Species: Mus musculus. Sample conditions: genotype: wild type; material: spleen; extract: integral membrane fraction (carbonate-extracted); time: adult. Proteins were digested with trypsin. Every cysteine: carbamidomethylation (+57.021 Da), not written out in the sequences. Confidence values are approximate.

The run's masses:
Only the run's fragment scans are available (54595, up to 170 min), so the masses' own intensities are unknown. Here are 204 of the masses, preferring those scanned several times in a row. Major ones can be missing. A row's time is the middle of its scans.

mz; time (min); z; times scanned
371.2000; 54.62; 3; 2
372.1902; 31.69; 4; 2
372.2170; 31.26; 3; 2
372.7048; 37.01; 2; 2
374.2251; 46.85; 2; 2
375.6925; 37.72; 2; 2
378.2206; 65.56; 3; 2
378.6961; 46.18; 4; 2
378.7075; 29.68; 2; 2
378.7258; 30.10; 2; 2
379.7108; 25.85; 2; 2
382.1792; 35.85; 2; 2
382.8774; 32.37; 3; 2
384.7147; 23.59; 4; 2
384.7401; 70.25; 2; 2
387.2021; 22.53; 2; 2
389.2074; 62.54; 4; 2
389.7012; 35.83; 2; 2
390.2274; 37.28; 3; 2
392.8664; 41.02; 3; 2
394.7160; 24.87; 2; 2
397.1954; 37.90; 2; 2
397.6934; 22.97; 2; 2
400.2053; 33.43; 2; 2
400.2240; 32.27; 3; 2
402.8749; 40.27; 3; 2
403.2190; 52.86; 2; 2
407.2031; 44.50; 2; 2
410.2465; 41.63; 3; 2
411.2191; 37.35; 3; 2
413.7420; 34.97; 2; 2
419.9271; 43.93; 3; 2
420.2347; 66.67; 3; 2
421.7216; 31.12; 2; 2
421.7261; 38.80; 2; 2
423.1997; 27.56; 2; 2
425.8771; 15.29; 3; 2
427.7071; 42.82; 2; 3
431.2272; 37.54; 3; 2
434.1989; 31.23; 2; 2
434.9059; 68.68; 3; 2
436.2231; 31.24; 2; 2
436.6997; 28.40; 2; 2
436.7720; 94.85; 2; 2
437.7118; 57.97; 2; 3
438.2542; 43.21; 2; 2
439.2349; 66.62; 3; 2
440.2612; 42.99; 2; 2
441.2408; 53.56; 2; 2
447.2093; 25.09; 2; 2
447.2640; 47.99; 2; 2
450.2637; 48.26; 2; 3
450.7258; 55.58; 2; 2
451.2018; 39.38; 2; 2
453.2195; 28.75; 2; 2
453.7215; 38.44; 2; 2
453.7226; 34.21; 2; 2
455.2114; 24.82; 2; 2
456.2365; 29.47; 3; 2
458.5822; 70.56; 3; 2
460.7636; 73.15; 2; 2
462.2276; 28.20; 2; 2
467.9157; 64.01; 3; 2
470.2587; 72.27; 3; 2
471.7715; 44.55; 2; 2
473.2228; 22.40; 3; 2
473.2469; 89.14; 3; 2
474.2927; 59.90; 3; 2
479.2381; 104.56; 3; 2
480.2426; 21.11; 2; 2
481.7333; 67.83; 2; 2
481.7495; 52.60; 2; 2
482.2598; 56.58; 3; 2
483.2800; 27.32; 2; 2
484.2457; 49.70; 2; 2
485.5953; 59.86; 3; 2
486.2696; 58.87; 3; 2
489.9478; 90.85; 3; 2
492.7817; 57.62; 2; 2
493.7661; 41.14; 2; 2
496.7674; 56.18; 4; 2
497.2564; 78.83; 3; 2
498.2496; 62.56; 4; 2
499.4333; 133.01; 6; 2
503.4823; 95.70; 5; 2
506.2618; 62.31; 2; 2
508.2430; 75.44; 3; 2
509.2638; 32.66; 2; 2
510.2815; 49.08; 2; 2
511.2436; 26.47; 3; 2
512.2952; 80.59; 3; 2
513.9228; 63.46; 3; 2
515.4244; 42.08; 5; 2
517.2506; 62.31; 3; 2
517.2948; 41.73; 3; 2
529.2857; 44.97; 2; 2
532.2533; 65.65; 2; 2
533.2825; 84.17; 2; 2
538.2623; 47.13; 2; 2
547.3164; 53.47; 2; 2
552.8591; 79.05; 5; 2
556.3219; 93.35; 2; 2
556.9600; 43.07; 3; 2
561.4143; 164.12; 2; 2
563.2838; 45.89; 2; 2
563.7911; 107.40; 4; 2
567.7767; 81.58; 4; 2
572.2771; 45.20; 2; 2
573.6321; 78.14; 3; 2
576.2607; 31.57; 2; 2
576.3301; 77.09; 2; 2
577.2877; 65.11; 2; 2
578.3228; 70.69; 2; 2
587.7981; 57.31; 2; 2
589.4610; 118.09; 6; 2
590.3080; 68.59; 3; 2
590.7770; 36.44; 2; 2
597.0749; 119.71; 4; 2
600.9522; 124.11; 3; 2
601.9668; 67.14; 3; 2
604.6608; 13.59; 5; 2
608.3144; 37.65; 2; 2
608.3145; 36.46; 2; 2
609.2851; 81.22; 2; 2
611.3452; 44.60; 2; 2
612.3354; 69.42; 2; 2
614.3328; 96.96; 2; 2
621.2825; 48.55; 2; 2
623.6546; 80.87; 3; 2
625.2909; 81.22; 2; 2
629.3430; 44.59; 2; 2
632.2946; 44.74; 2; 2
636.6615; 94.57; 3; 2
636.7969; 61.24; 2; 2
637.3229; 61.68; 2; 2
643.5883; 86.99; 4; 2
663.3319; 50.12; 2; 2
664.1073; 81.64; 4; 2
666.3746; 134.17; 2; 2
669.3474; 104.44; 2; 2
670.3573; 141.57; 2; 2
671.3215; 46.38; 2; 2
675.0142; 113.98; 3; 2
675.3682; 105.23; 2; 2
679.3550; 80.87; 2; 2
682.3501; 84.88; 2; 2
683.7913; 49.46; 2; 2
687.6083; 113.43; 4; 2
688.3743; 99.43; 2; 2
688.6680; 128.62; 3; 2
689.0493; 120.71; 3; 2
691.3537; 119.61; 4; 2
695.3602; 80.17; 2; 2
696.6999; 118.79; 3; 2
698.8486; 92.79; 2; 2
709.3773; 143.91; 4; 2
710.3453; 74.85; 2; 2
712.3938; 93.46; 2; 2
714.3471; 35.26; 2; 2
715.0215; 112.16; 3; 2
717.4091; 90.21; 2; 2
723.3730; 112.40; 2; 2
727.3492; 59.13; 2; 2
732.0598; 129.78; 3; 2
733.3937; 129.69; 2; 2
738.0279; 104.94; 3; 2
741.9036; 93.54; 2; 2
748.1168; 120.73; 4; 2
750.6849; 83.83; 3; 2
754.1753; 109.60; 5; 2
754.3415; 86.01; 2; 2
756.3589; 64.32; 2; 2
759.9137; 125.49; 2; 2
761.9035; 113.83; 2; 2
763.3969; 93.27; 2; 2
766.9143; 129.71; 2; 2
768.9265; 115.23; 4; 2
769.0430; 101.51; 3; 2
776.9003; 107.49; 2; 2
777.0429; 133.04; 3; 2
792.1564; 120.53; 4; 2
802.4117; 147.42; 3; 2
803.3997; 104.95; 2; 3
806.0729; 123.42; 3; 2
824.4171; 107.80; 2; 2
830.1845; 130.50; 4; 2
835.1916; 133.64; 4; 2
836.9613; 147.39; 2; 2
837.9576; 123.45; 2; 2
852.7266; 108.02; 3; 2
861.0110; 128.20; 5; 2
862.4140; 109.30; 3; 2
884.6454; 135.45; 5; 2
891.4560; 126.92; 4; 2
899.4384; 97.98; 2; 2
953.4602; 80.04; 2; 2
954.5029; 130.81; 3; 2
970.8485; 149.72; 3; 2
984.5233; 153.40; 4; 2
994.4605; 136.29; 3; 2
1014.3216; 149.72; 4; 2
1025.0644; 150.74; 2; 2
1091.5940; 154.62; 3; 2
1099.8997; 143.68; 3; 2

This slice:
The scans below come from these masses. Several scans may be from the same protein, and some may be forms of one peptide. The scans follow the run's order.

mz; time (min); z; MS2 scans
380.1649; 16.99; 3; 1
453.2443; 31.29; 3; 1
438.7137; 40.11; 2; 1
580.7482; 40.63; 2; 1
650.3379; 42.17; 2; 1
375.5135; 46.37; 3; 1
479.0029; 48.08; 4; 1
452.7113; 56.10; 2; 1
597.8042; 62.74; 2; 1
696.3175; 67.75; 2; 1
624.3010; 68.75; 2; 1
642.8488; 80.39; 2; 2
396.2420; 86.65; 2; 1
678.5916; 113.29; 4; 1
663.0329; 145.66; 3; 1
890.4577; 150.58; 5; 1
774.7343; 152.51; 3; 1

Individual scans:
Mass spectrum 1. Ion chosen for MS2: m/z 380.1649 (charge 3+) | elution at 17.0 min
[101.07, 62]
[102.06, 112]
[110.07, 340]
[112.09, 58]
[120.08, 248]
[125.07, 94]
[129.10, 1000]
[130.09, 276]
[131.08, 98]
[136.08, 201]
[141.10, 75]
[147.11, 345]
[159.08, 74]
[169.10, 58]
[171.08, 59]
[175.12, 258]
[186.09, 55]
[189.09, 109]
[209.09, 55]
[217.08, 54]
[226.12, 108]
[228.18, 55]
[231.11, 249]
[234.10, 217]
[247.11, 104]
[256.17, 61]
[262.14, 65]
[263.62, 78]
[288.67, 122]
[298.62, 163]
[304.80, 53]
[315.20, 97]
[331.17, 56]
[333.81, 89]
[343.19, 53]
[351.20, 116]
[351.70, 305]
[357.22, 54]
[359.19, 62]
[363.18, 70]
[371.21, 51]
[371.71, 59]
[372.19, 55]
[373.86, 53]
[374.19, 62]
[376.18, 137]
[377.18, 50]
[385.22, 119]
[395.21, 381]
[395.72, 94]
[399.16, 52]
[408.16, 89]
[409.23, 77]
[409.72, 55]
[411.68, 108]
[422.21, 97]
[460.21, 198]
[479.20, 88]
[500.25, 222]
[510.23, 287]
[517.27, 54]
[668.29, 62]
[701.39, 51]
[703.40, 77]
Annotated peaks: no ion series assigned
Plausible peptides: no peptide assigned

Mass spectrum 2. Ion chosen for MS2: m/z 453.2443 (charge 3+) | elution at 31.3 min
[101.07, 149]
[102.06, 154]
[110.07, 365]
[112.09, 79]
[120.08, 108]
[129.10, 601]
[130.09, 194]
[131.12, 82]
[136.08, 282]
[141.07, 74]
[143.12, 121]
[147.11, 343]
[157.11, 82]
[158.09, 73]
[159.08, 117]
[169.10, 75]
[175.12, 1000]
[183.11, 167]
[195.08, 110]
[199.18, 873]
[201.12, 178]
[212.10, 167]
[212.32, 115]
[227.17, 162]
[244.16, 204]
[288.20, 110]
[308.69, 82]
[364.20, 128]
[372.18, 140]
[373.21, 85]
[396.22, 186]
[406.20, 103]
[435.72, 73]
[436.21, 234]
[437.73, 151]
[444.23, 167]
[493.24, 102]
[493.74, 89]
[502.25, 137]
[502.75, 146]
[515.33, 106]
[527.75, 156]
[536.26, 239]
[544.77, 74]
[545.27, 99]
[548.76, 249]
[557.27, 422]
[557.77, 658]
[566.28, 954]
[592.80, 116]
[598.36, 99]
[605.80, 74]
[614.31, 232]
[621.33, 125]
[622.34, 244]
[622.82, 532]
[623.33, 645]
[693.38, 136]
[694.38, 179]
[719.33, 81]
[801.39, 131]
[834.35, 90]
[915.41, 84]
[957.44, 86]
Annotated peaks:
175.12,y1+
244.16,y3++
308.69,y4++
373.21,y5++
437.73,y6++
502.25,y7++
566.28,y8++
622.82,y9++
227.17,b2+
157.11,y1-H2O+
158.09,y1-NH3+
364.20,y5-H2O++
493.24,y7-H2O++
493.74,y7-NH3++
557.27,y8-H2O++
557.77,y8-NH3++
614.31,y9-NH3++
199.18,a2+
101.07,Imm-Q
102.06,Imm-E
112.09,Imm-R-NH3
502.75,y7++ iso1
Plausible peptides: {"LLQEEEERRR": "near certain"}
Protein: Differentially expressed in FDCP 6 (Def6, Q8C2K1)

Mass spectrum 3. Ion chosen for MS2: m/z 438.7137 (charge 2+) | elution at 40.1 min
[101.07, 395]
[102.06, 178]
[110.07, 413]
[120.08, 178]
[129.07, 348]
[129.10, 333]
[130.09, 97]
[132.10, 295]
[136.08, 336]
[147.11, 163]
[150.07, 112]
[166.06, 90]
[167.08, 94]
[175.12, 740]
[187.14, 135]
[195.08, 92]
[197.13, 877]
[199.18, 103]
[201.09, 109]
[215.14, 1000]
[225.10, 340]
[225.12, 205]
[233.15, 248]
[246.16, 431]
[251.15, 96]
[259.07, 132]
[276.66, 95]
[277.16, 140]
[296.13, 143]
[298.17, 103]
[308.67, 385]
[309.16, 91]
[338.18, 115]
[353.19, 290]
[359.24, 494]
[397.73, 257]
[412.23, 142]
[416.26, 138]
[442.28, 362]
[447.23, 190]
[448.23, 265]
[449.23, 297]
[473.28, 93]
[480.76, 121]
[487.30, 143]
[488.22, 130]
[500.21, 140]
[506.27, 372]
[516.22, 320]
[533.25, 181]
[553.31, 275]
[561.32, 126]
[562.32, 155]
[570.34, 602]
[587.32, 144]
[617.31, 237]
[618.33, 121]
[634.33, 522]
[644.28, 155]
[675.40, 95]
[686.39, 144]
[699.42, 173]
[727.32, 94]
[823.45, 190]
Annotated peaks:
132.10,y1+
233.15,y2+
225.10,b2+
296.13,b3+
516.22,b5+
644.28,b6+
215.14,y2-H2O+
727.32,b7-H2O+
488.22,a5+
101.07,Imm-Q
110.07,Imm-H
136.08,Imm-Y
Plausible peptides: {"SHAGYQTI": "very likely"}
Protein: Lysosome-associated membrane glycoprotein 1 (Lamp1, P11438)
Probably co-isolated: EILHHVNQAVR (3+, m/z 439.25): y1+ 175.12, y4+ 473.28, y5+ 587.32, y6+ 686.39, y7+ 823.45

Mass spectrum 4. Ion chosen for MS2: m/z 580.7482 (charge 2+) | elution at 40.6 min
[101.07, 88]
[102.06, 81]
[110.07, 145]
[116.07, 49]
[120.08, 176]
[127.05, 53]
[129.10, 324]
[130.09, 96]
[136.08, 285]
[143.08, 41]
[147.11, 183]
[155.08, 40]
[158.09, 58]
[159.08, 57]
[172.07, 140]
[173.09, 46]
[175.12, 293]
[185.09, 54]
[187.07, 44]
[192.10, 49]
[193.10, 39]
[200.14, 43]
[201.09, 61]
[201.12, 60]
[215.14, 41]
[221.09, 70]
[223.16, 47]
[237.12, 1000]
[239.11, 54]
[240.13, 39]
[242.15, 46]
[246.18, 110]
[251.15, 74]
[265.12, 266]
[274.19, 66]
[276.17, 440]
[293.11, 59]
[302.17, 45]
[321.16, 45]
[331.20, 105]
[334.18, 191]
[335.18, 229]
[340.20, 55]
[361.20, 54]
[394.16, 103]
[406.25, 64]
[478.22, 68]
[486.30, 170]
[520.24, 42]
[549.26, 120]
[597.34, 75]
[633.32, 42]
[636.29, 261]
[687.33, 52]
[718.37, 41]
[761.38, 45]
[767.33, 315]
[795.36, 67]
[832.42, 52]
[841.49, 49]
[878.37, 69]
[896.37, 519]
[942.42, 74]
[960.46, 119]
Annotated peaks:
175.12,y1+
276.17,y2+
478.22,y4+
549.26,y5+
636.29,y6+
767.33,y7+
896.37,y8+
265.12,b2+
394.16,b3+
158.09,y1-NH3+
878.37,y8-H2O+
237.12,a2+
159.08,int. SA
293.11,int. YE
102.06,Imm-E
136.08,Imm-Y
Plausible peptides: {"TYEMSASDTR": "near certain"}
Protein: Differentially expressed in FDCP 6 (Def6, Q8C2K1)

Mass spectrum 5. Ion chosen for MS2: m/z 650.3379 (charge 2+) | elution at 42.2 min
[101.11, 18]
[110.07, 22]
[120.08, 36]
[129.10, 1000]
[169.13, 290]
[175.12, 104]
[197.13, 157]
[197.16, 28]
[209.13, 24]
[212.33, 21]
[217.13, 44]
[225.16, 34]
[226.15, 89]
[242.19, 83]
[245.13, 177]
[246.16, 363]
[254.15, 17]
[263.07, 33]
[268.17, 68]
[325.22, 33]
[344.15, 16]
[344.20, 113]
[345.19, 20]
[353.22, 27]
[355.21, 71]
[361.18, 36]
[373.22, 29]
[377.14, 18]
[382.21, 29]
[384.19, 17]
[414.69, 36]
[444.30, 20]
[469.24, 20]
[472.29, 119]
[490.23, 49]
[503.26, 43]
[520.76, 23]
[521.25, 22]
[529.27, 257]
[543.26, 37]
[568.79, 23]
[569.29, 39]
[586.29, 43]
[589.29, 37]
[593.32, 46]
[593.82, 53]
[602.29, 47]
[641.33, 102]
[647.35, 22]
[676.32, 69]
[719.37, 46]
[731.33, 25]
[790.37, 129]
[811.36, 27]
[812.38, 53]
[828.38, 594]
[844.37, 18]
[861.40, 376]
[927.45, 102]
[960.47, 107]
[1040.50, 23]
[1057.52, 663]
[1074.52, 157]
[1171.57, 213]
Annotated peaks:
175.12,y1+
602.29,y5+
731.33,y6+
828.38,y7+
414.69,y7++
927.45,y8+
1074.52,y9+
1171.57,y10+
586.29,y10++
226.15,b2+
373.22,b3+
472.29,b4+
384.19,y3-NH3+
811.36,y7-NH3+
209.13,b2-NH3+
355.21,b3-H2O+
101.11,a1+
444.30,a4+
641.33,p-H2O++
344.20,int. PFV
120.08,Imm-F
Plausible peptides: {"KPFVPENSPER": "near certain"}
Protein: Surfeit locus protein 1 (Surf1, P09925)
Probably co-isolated: LKPVANSVEDAR (2+, m/z 649.86): b2+ 242.19, y2+ 246.16, y3+ 361.18, y4+ 490.23, y5+ 589.29, y6+ 676.32, y7+ 790.37, y8+ 861.40, y9+ 960.47, y10+ 1057.52

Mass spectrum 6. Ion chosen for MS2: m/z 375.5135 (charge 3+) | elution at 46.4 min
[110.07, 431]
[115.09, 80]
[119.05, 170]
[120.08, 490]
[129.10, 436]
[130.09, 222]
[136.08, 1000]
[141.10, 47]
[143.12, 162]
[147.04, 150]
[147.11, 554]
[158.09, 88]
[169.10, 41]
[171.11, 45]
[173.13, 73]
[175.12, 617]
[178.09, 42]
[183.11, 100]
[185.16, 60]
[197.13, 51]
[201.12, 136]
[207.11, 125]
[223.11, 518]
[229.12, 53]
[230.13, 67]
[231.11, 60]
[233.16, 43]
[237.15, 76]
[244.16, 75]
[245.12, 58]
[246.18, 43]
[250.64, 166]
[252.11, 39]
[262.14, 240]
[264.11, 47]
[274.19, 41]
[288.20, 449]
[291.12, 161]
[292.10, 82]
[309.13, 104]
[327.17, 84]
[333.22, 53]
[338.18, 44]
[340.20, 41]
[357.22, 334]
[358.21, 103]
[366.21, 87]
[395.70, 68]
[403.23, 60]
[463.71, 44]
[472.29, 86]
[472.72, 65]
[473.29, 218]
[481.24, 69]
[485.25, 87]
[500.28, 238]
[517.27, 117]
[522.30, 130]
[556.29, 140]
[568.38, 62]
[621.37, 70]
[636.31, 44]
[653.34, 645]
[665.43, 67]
Annotated peaks:
175.12,y1+
338.18,y2+
485.25,y3+
556.29,y4+
653.34,y5+
327.17,y5++
395.70,y6++
481.24,y8++
158.09,y1-NH3+
636.31,y5-NH3+
472.72,y8-NH3++
309.13,int. GNH
110.07,Imm-H
120.08,Imm-F
136.08,Imm-Y
Plausible peptides: {"YGNHPAFYR": "near certain"}
Protein: Glycoprotein endo-alpha-1,2-mannosidase (Manea, Q6NXH2)

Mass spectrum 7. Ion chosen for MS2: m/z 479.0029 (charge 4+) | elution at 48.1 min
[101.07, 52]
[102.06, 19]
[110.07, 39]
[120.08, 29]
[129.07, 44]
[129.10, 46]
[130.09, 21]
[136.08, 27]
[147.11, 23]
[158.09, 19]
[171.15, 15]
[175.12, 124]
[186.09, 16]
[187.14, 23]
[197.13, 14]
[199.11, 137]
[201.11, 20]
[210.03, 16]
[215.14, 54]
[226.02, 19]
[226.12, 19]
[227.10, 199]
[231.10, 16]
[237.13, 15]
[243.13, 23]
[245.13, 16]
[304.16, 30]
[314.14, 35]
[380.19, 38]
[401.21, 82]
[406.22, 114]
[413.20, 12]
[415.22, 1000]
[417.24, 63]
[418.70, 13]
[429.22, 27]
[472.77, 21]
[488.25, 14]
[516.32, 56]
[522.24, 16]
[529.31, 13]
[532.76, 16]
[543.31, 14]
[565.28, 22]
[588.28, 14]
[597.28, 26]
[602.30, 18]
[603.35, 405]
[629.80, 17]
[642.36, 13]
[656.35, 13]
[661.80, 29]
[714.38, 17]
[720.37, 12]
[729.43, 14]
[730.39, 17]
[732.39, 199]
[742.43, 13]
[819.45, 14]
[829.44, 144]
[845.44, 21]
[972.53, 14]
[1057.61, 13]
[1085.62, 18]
Compared with scan 5, the neutral mass is about 613.32 Da heavier. Recurring here: that scan's y1+ and y5+. Moved by the same mass: that scan's b4+ to 1085.62 (b9+ here).
Annotated peaks:
175.12,y1+
304.16,y2+
401.21,y3+
201.11,y3++
488.25,y4+
602.30,y5+
215.14,b2+
742.43,b6+
1085.62,b9+
543.31,b9++
656.35,b11++
158.09,y1-NH3+
197.13,b2-H2O+
187.14,a2+
1057.61,a9+
102.06,Imm-E
120.08,Imm-F
Plausible peptides: {"LTENRKPFVPENSPER": "very likely"}
Protein: Surfeit locus protein 1 (Surf1, P09925)

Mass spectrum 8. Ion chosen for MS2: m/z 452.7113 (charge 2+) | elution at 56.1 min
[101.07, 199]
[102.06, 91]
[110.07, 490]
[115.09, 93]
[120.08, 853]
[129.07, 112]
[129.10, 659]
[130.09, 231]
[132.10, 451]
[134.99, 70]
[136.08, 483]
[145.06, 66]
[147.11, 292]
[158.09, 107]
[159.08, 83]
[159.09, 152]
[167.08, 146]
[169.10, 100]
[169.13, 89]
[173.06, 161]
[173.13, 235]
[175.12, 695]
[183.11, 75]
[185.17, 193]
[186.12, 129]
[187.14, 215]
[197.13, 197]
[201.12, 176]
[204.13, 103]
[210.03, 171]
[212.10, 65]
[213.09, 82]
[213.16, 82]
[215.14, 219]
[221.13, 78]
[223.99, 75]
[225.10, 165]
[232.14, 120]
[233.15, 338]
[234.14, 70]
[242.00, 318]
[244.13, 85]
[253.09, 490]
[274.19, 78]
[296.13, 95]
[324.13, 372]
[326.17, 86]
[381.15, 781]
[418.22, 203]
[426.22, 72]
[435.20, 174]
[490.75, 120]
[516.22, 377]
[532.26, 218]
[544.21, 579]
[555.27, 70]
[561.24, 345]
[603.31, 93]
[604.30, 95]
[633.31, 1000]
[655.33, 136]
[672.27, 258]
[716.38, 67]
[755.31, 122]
Against scan 3, this peptide measures about 28.00 Da heavier. Shared peaks include scan 3's y1+ and y2+. Shifted by that mass: scan 3's b2+ to 253.09, b3+ to 324.13, b5+ to 544.21, b6+ to 672.27.
Annotated peaks:
132.10,y1+
233.15,y2+
253.09,b2+
324.13,b3+
381.15,b4+
544.21,b5+
672.27,b6+
215.14,y2-H2O+
755.31,b7-H2O+
225.10,a2+
296.13,a3+
516.22,a5+
101.07,Imm-Q
110.07,Imm-H
136.08,Imm-Y
Plausible peptides: {"[Formyl]-SHAGYQTI": "likely", "S[Formyl]HAGYQTI": "long shot"}
Too few site-determining ions to place the modification firmly.
Protein: Lysosome-associated membrane glycoprotein 1 (Lamp1, P11438)

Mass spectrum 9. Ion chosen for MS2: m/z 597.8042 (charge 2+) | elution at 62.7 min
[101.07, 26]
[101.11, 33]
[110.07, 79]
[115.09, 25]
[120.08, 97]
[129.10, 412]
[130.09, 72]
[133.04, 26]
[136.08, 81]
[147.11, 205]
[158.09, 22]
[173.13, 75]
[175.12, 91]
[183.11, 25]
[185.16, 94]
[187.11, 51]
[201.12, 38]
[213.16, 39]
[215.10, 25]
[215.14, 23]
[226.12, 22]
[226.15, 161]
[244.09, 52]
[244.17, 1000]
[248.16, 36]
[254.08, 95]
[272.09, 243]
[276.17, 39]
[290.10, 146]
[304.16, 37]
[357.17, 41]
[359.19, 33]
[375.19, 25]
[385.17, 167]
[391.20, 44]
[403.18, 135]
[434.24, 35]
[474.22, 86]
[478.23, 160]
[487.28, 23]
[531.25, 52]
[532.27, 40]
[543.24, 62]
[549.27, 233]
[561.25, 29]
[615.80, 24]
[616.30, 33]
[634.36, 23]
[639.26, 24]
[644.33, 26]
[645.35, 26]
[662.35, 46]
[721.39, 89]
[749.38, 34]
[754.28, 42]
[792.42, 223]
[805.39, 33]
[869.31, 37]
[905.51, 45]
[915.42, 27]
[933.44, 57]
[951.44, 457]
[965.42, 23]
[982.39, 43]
Annotated peaks:
147.11,y1+
244.17,y2+
662.35,y6+
749.38,y7+
359.19,b4+
951.44,b10+
129.10,y1-H2O+
130.09,y1-NH3+
226.15,y2-H2O+
933.44,b10-H2O+
375.19,int. VSTS
101.11,Imm-K
Plausible peptides: {"AVSTSSM[Oxidation]GTLPK": "long shot", "MTGRSPRMMK": "long shot"}
More than one sequence is compatible with the scan.
Protein: Hydroxymethylglutaryl-CoA lyase, mitochondrial (Hmgcl, P38060), if the peptide is right
Probably co-isolated: DNCCILDER (2+, m/z 597.75): y1+ 175.12, y2+ 304.16, y4+ 532.27, y5+ 645.35, y6+ 805.39, y7+ 965.42

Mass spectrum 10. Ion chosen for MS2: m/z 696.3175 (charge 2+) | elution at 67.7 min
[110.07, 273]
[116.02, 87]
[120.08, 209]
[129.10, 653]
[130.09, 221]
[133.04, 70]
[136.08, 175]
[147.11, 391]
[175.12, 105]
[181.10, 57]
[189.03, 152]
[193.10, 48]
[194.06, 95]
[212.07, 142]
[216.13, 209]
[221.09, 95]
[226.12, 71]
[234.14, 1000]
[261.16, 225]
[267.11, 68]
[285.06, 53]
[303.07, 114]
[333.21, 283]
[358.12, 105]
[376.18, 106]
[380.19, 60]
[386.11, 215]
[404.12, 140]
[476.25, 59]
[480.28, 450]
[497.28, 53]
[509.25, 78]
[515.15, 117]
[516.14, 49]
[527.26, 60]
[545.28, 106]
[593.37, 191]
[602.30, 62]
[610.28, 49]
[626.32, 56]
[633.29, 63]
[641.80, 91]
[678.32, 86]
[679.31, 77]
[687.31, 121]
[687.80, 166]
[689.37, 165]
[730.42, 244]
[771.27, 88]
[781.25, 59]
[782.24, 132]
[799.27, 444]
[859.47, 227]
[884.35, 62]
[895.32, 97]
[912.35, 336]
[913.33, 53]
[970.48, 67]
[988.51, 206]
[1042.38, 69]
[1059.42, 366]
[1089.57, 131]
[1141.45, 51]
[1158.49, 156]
Annotated peaks:
147.11,y1+
234.14,y2+
333.21,y3+
480.28,y4+
593.37,y5+
730.42,y6+
859.47,y7+
988.51,y8+
1089.57,y9+
545.28,y9++
602.30,y10++
189.03,b1+
303.07,b2+
404.12,b3+
799.27,b6+
912.35,b7+
1059.42,b8+
1158.49,b9+
129.10,y1-H2O+
130.09,y1-NH3+
216.13,y2-H2O+
285.06,b2-H2O+
386.11,b3-H2O+
515.15,b4-H2O+
516.14,b4-NH3+
782.24,b6-NH3+
895.32,b7-NH3+
771.27,a6+
687.31,p-H2O++
687.80,p-NH3++
267.11,int. EH
380.19,int. EHI
497.28,int. HIFV
527.26,int. EHIF
110.07,Imm-H
120.08,Imm-F
133.04,Imm-C(cam)
Plausible peptides: {"[Formyl]-CNTEEHIFVSK": "very likely"}
Protein: Lysosome-associated membrane glycoprotein 1 (Lamp1, P11438)

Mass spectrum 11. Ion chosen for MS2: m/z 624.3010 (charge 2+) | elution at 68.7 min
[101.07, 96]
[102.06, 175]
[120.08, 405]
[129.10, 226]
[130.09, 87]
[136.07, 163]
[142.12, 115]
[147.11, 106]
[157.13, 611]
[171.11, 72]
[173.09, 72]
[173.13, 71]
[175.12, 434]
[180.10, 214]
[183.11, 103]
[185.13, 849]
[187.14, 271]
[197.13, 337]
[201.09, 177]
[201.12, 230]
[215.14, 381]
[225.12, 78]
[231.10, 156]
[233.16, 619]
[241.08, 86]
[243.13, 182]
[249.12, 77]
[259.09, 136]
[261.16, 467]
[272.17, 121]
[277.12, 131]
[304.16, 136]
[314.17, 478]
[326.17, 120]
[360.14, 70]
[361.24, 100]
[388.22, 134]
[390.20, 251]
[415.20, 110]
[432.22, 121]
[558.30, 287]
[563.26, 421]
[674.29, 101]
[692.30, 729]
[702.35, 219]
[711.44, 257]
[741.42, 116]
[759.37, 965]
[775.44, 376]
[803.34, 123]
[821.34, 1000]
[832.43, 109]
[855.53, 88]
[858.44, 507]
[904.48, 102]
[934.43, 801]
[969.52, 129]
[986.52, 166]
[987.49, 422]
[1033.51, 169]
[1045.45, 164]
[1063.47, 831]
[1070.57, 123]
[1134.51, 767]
Annotated peaks:
175.12,y1+
304.16,y2+
432.22,y3+
563.26,y4+
692.30,y5+
821.34,y6+
934.43,y7+
1063.47,y8+
1134.51,y9+
185.13,b2+
314.17,b3+
674.29,y5-H2O+
803.34,y6-H2O+
1045.45,y8-H2O+
157.13,a2+
173.09,int. AE-CO
201.09,int. AE
215.14,int. EL-CO
225.12,int. EL-H2O
231.10,int. EE-CO
241.08,int. EE-H2O
243.13,int. EL
259.09,int. EE
101.07,Imm-Q
102.06,Imm-E
Plausible peptides: {"IAELEEMQER": "near certain"}
Protein: Differentially expressed in FDCP 6 (Def6, Q8C2K1)

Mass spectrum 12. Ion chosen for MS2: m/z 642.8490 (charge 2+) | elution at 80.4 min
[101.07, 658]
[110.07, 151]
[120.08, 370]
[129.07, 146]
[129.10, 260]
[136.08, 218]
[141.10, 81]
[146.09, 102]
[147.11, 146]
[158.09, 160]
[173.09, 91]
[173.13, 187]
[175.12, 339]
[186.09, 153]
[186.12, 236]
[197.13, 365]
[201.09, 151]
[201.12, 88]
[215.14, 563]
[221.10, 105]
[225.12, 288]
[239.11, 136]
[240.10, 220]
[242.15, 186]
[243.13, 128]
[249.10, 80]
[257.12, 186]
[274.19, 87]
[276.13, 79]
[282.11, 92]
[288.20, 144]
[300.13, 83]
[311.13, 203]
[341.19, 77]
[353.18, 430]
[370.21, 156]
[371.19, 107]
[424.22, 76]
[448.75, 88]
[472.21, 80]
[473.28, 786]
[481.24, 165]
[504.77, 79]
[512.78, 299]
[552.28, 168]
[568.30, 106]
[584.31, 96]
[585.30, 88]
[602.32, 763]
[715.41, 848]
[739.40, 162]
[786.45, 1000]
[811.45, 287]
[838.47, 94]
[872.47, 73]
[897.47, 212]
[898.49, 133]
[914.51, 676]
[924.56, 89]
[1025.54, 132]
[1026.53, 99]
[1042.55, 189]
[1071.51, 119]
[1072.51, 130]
Annotated peaks:
175.12,y1+
288.20,y2+
473.28,y4+
602.32,y5+
715.41,y6+
786.45,y7+
914.51,y8+
1042.55,y9+
243.13,b2+
371.19,b3+
158.09,y1-NH3+
584.31,y5-H2O+
585.30,y5-NH3+
897.47,y8-NH3+
448.75,y8-H2O++
1025.54,y9-NH3+
512.78,y9-H2O++
225.12,b2-H2O+
353.18,b3-H2O+
481.24,b4-H2O+
552.28,b5-H2O+
215.14,a2+
186.09,int. GQ
242.15,int. LQ
257.12,int. QQ
370.21,int. LQQ
101.07,Imm-Q
Plausible peptides: {"ELQQALEGQLR": "near certain"}
Protein: Differentially expressed in FDCP 6 (Def6, Q8C2K1)

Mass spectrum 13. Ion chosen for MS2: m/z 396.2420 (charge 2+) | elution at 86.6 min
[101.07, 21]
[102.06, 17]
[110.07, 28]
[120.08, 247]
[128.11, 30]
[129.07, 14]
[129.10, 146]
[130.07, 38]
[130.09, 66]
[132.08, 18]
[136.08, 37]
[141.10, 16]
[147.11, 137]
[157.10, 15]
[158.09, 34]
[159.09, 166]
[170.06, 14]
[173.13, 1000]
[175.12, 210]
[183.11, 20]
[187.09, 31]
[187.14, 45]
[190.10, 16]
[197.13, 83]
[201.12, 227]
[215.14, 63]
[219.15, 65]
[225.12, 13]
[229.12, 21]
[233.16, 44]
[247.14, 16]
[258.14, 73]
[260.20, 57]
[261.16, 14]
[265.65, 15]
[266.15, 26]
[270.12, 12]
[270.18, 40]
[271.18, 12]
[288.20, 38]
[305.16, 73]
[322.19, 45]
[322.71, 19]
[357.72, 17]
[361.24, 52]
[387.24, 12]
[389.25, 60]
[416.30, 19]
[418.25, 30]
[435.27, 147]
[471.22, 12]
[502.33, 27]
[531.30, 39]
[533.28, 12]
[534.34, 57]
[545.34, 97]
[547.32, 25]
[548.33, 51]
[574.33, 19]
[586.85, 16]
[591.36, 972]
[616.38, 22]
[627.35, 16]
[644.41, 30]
Annotated peaks:
175.12,y1+
322.19,y2+
435.27,y3+
534.34,y4+
591.36,y5+
201.12,b2+
258.14,b3+
158.09,y1-NH3+
305.16,y2-NH3+
418.25,y3-NH3+
574.33,y5-NH3+
183.11,b2-H2O+
173.13,a2+
387.24,p-H2O++
129.10,int. GV-CO
157.10,int. GV
233.16,int. IF-CO
261.16,int. IF
270.18,int. LGV
120.08,Imm-F
Plausible peptides: {"SLGVIFR": "near certain"}
Protein: Mitochondrial sodium/calcium exchanger protein (Slc8b1, Q925Q3)

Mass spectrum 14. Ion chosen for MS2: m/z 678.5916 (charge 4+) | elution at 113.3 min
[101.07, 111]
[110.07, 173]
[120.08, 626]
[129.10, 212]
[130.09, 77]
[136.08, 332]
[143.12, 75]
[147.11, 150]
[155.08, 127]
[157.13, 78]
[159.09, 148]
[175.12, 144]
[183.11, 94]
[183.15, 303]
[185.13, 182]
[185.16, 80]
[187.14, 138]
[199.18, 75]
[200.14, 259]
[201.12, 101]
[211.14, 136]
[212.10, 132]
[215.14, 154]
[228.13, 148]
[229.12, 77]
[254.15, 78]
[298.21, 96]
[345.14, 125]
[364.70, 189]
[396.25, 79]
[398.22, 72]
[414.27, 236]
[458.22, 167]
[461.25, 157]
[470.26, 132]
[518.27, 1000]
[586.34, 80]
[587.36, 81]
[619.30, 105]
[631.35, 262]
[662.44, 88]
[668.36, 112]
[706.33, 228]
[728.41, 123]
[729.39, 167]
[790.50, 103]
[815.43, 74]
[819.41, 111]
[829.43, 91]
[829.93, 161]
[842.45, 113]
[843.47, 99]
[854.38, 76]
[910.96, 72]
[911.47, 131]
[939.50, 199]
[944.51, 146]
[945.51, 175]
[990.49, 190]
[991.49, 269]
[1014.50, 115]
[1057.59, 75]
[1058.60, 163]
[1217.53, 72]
Annotated peaks:
175.12,y1+
461.25,y4+
518.27,y5+
631.35,y6+
728.41,y7+
364.70,y7++
842.45,y9+
939.50,y10+
470.26,y10++
215.14,b2+
458.22,b5+
668.36,b7+
815.43,b8+
254.15,b3-H2O+
187.14,a2+
212.10,int. PGG
228.13,int. IGG
345.14,int. TGAD
101.07,Imm-Q
110.07,Imm-H
120.08,Imm-F
Plausible peptides: {"ITGADPIFIDADFHSTAPGGPIGGQTR": "very likely"}
Protein: Surfeit locus protein 1 (Surf1, P09925)
Probably co-isolated: VSHLEQCFSELSNMAAGR (3+, m/z 679.32): y6+ 619.30, y7+ 706.33, y8+ 819.41, b7+ 854.38, b10+ 1217.53

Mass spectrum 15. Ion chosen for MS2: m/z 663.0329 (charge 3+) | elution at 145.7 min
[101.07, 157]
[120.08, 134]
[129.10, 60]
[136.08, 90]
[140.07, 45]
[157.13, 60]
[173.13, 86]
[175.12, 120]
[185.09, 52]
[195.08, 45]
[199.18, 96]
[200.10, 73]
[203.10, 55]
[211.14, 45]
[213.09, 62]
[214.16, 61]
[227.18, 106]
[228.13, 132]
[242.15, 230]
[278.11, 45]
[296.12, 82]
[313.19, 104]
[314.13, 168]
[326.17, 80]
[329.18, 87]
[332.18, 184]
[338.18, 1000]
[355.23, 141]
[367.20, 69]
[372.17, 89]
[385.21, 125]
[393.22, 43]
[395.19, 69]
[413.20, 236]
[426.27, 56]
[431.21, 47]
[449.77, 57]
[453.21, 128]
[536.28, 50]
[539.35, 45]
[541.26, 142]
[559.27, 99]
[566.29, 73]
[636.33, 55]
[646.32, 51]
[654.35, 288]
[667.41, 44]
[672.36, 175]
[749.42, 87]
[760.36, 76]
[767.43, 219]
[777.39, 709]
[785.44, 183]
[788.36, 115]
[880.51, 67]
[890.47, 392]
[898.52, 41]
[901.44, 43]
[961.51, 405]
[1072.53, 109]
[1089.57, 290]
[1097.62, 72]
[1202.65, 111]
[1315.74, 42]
Annotated peaks:
175.12,y1+
338.18,y2+
453.21,y3+
566.29,y4+
332.18,y5++
777.39,y6+
890.47,y7+
961.51,y8+
1089.57,y9+
1202.65,y10+
1315.74,y11+
431.21,b4+
559.27,b5+
672.36,b6+
785.44,b7+
898.52,b8+
1097.62,b10+
646.32,y5-NH3+
760.36,y6-NH3+
1072.53,y9-NH3+
536.28,y9-H2O++
213.09,b2-H2O+
314.13,b3-H2O+
413.20,b4-H2O+
541.26,b5-H2O+
654.35,b6-H2O+
767.43,b7-H2O+
880.51,b8-H2O+
203.10,a2+
199.18,int. IL-CO
200.10,int. QA
211.14,int. PL
214.16,int. QI-CO
227.18,int. IL
228.13,int. VQ
242.15,int. QI
313.19,int. IQA
326.17,int. PLD
329.18,int. TVQ
355.23,int. QIL
426.27,int. LIQA
101.07,Imm-Q
136.08,Imm-Y
Plausible peptides: {"ETTVQILIQALNPLDYR": "near certain"}
Protein: Mitochondrial sodium/calcium exchanger protein (Slc8b1, Q925Q3)

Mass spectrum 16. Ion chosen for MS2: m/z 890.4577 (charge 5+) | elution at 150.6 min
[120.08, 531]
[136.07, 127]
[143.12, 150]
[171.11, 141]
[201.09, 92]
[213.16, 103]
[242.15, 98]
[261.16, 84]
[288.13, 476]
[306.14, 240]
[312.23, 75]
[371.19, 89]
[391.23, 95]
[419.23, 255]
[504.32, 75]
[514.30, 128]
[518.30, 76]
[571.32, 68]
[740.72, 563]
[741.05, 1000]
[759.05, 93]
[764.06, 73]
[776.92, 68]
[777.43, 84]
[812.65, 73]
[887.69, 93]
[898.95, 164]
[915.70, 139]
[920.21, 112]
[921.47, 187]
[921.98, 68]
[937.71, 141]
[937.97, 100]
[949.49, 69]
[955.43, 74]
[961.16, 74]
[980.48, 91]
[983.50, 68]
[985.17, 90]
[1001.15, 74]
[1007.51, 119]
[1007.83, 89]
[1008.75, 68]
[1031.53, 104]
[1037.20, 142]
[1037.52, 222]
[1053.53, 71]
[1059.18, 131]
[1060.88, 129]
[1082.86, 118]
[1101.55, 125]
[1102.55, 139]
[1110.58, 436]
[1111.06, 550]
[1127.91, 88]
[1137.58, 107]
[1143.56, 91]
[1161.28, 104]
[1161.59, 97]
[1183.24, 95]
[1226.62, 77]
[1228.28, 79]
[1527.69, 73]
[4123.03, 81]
Annotated peaks: no ion series assigned
Plausible peptides: unassigned

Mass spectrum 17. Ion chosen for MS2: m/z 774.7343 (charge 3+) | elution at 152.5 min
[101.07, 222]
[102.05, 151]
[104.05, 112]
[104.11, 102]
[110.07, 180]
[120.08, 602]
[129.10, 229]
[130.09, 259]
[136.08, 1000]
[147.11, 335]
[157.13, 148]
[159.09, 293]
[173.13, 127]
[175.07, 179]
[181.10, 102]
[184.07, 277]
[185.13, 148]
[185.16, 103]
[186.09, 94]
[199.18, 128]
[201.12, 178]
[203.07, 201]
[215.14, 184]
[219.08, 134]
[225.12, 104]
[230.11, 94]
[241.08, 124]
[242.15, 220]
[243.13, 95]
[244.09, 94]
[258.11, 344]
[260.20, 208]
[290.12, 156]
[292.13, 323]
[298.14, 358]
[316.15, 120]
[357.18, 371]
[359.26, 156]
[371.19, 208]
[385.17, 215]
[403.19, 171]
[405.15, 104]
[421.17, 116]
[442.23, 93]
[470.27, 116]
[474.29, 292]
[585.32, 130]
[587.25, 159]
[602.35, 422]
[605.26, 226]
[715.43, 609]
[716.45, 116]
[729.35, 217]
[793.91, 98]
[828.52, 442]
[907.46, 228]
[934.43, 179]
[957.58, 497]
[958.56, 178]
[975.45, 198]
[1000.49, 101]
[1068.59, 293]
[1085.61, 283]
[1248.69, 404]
Annotated peaks:
147.11,y1+
260.20,y2+
359.26,y3+
474.29,y4+
602.35,y5+
715.43,y6+
828.52,y7+
1085.61,y9+
1248.69,y10+
203.07,b2+
316.15,b3+
403.19,b4+
605.26,b6+
975.45,b9+
129.10,y1-H2O+
130.09,y1-NH3+
585.32,y5-NH3+
1068.59,y9-NH3+
793.91,y13-H2O++
298.14,b3-H2O+
385.17,b4-H2O+
587.25,b6-H2O+
175.07,a2+
157.13,int. AI-CO
173.13,int. SL-CO
185.13,int. AI
201.12,int. SL
215.14,int. EL-CO
219.08,int. SM
225.12,int. EL-H2O
230.11,int. QE-CO
242.15,int. IQ
243.13,int. EL
244.09,int. QD
258.11,int. QE
290.12,int. SMA
292.13,int. YQ
357.18,int. QEV
371.19,int. IQE
421.17,int. YQE
442.23,int. AIQE
101.07,Imm-Q
102.05,Imm-E
104.05,Imm-M
136.08,Imm-Y
Plausible peptides: {"DSLSMAIQEVYQELIQDVLK": "near certain"}
Protein: Differentially expressed in FDCP 6 (Def6, Q8C2K1)

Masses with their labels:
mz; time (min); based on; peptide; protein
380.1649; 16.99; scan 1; no label; -
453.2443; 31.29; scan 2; LLQEEEERRR; Def6
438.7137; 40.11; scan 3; SHAGYQTI; Lamp1
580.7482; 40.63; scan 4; TYEMSASDTR; Def6
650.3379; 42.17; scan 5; KPFVPENSPER; Surf1
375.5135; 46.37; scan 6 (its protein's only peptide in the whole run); YGNHPAFYR; Manea (rests on one peptide)
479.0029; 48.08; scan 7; LTENRKPFVPENSPER; Surf1
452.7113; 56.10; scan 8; [Formyl]-SHAGYQTI (site uncertain); Lamp1
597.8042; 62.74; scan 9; AVSTSSM[Oxidation]GTLPK (only a guess); Hmgcl, if the peptide is right
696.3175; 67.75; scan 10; [Formyl]-CNTEEHIFVSK; Lamp1
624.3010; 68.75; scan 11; IAELEEMQER; Def6
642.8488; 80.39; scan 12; ELQQALEGQLR; Def6
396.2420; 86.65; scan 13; SLGVIFR; Slc8b1
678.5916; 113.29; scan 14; ITGADPIFIDADFHSTAPGGPIGGQTR; Surf1
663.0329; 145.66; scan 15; ETTVQILIQALNPLDYR; Slc8b1
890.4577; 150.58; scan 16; no label; -
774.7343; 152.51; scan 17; DSLSMAIQEVYQELIQDVLK; Def6

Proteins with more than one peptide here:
- Scans 2, 4, 11, 12 and 17: 5 peptides of Differentially expressed in FDCP 6 (Def6, Q8C2K1). These scans cover residues 200-219, 289-298, 377-386, 391-401 and 428-437 of its 630 residues.
- Scans 3, 8 and 10: 2 peptides of Lysosome-associated membrane glycoprotein 1 (Lamp1, P11438). These scans cover residues 327-337 and 399-406 of its 406 residues.
- Scans 5, 7 and 14: 3 peptides of Surfeit locus protein 1 (Surf1, P09925). These scans cover residues 215-230 and 244-270 of its 306 residues.
- Scans 13 and 15: 2 peptides of Mitochondrial sodium/calcium exchanger protein (Slc8b1, Q925Q3). These scans cover residues 299-315 and 446-452 of its 585 residues.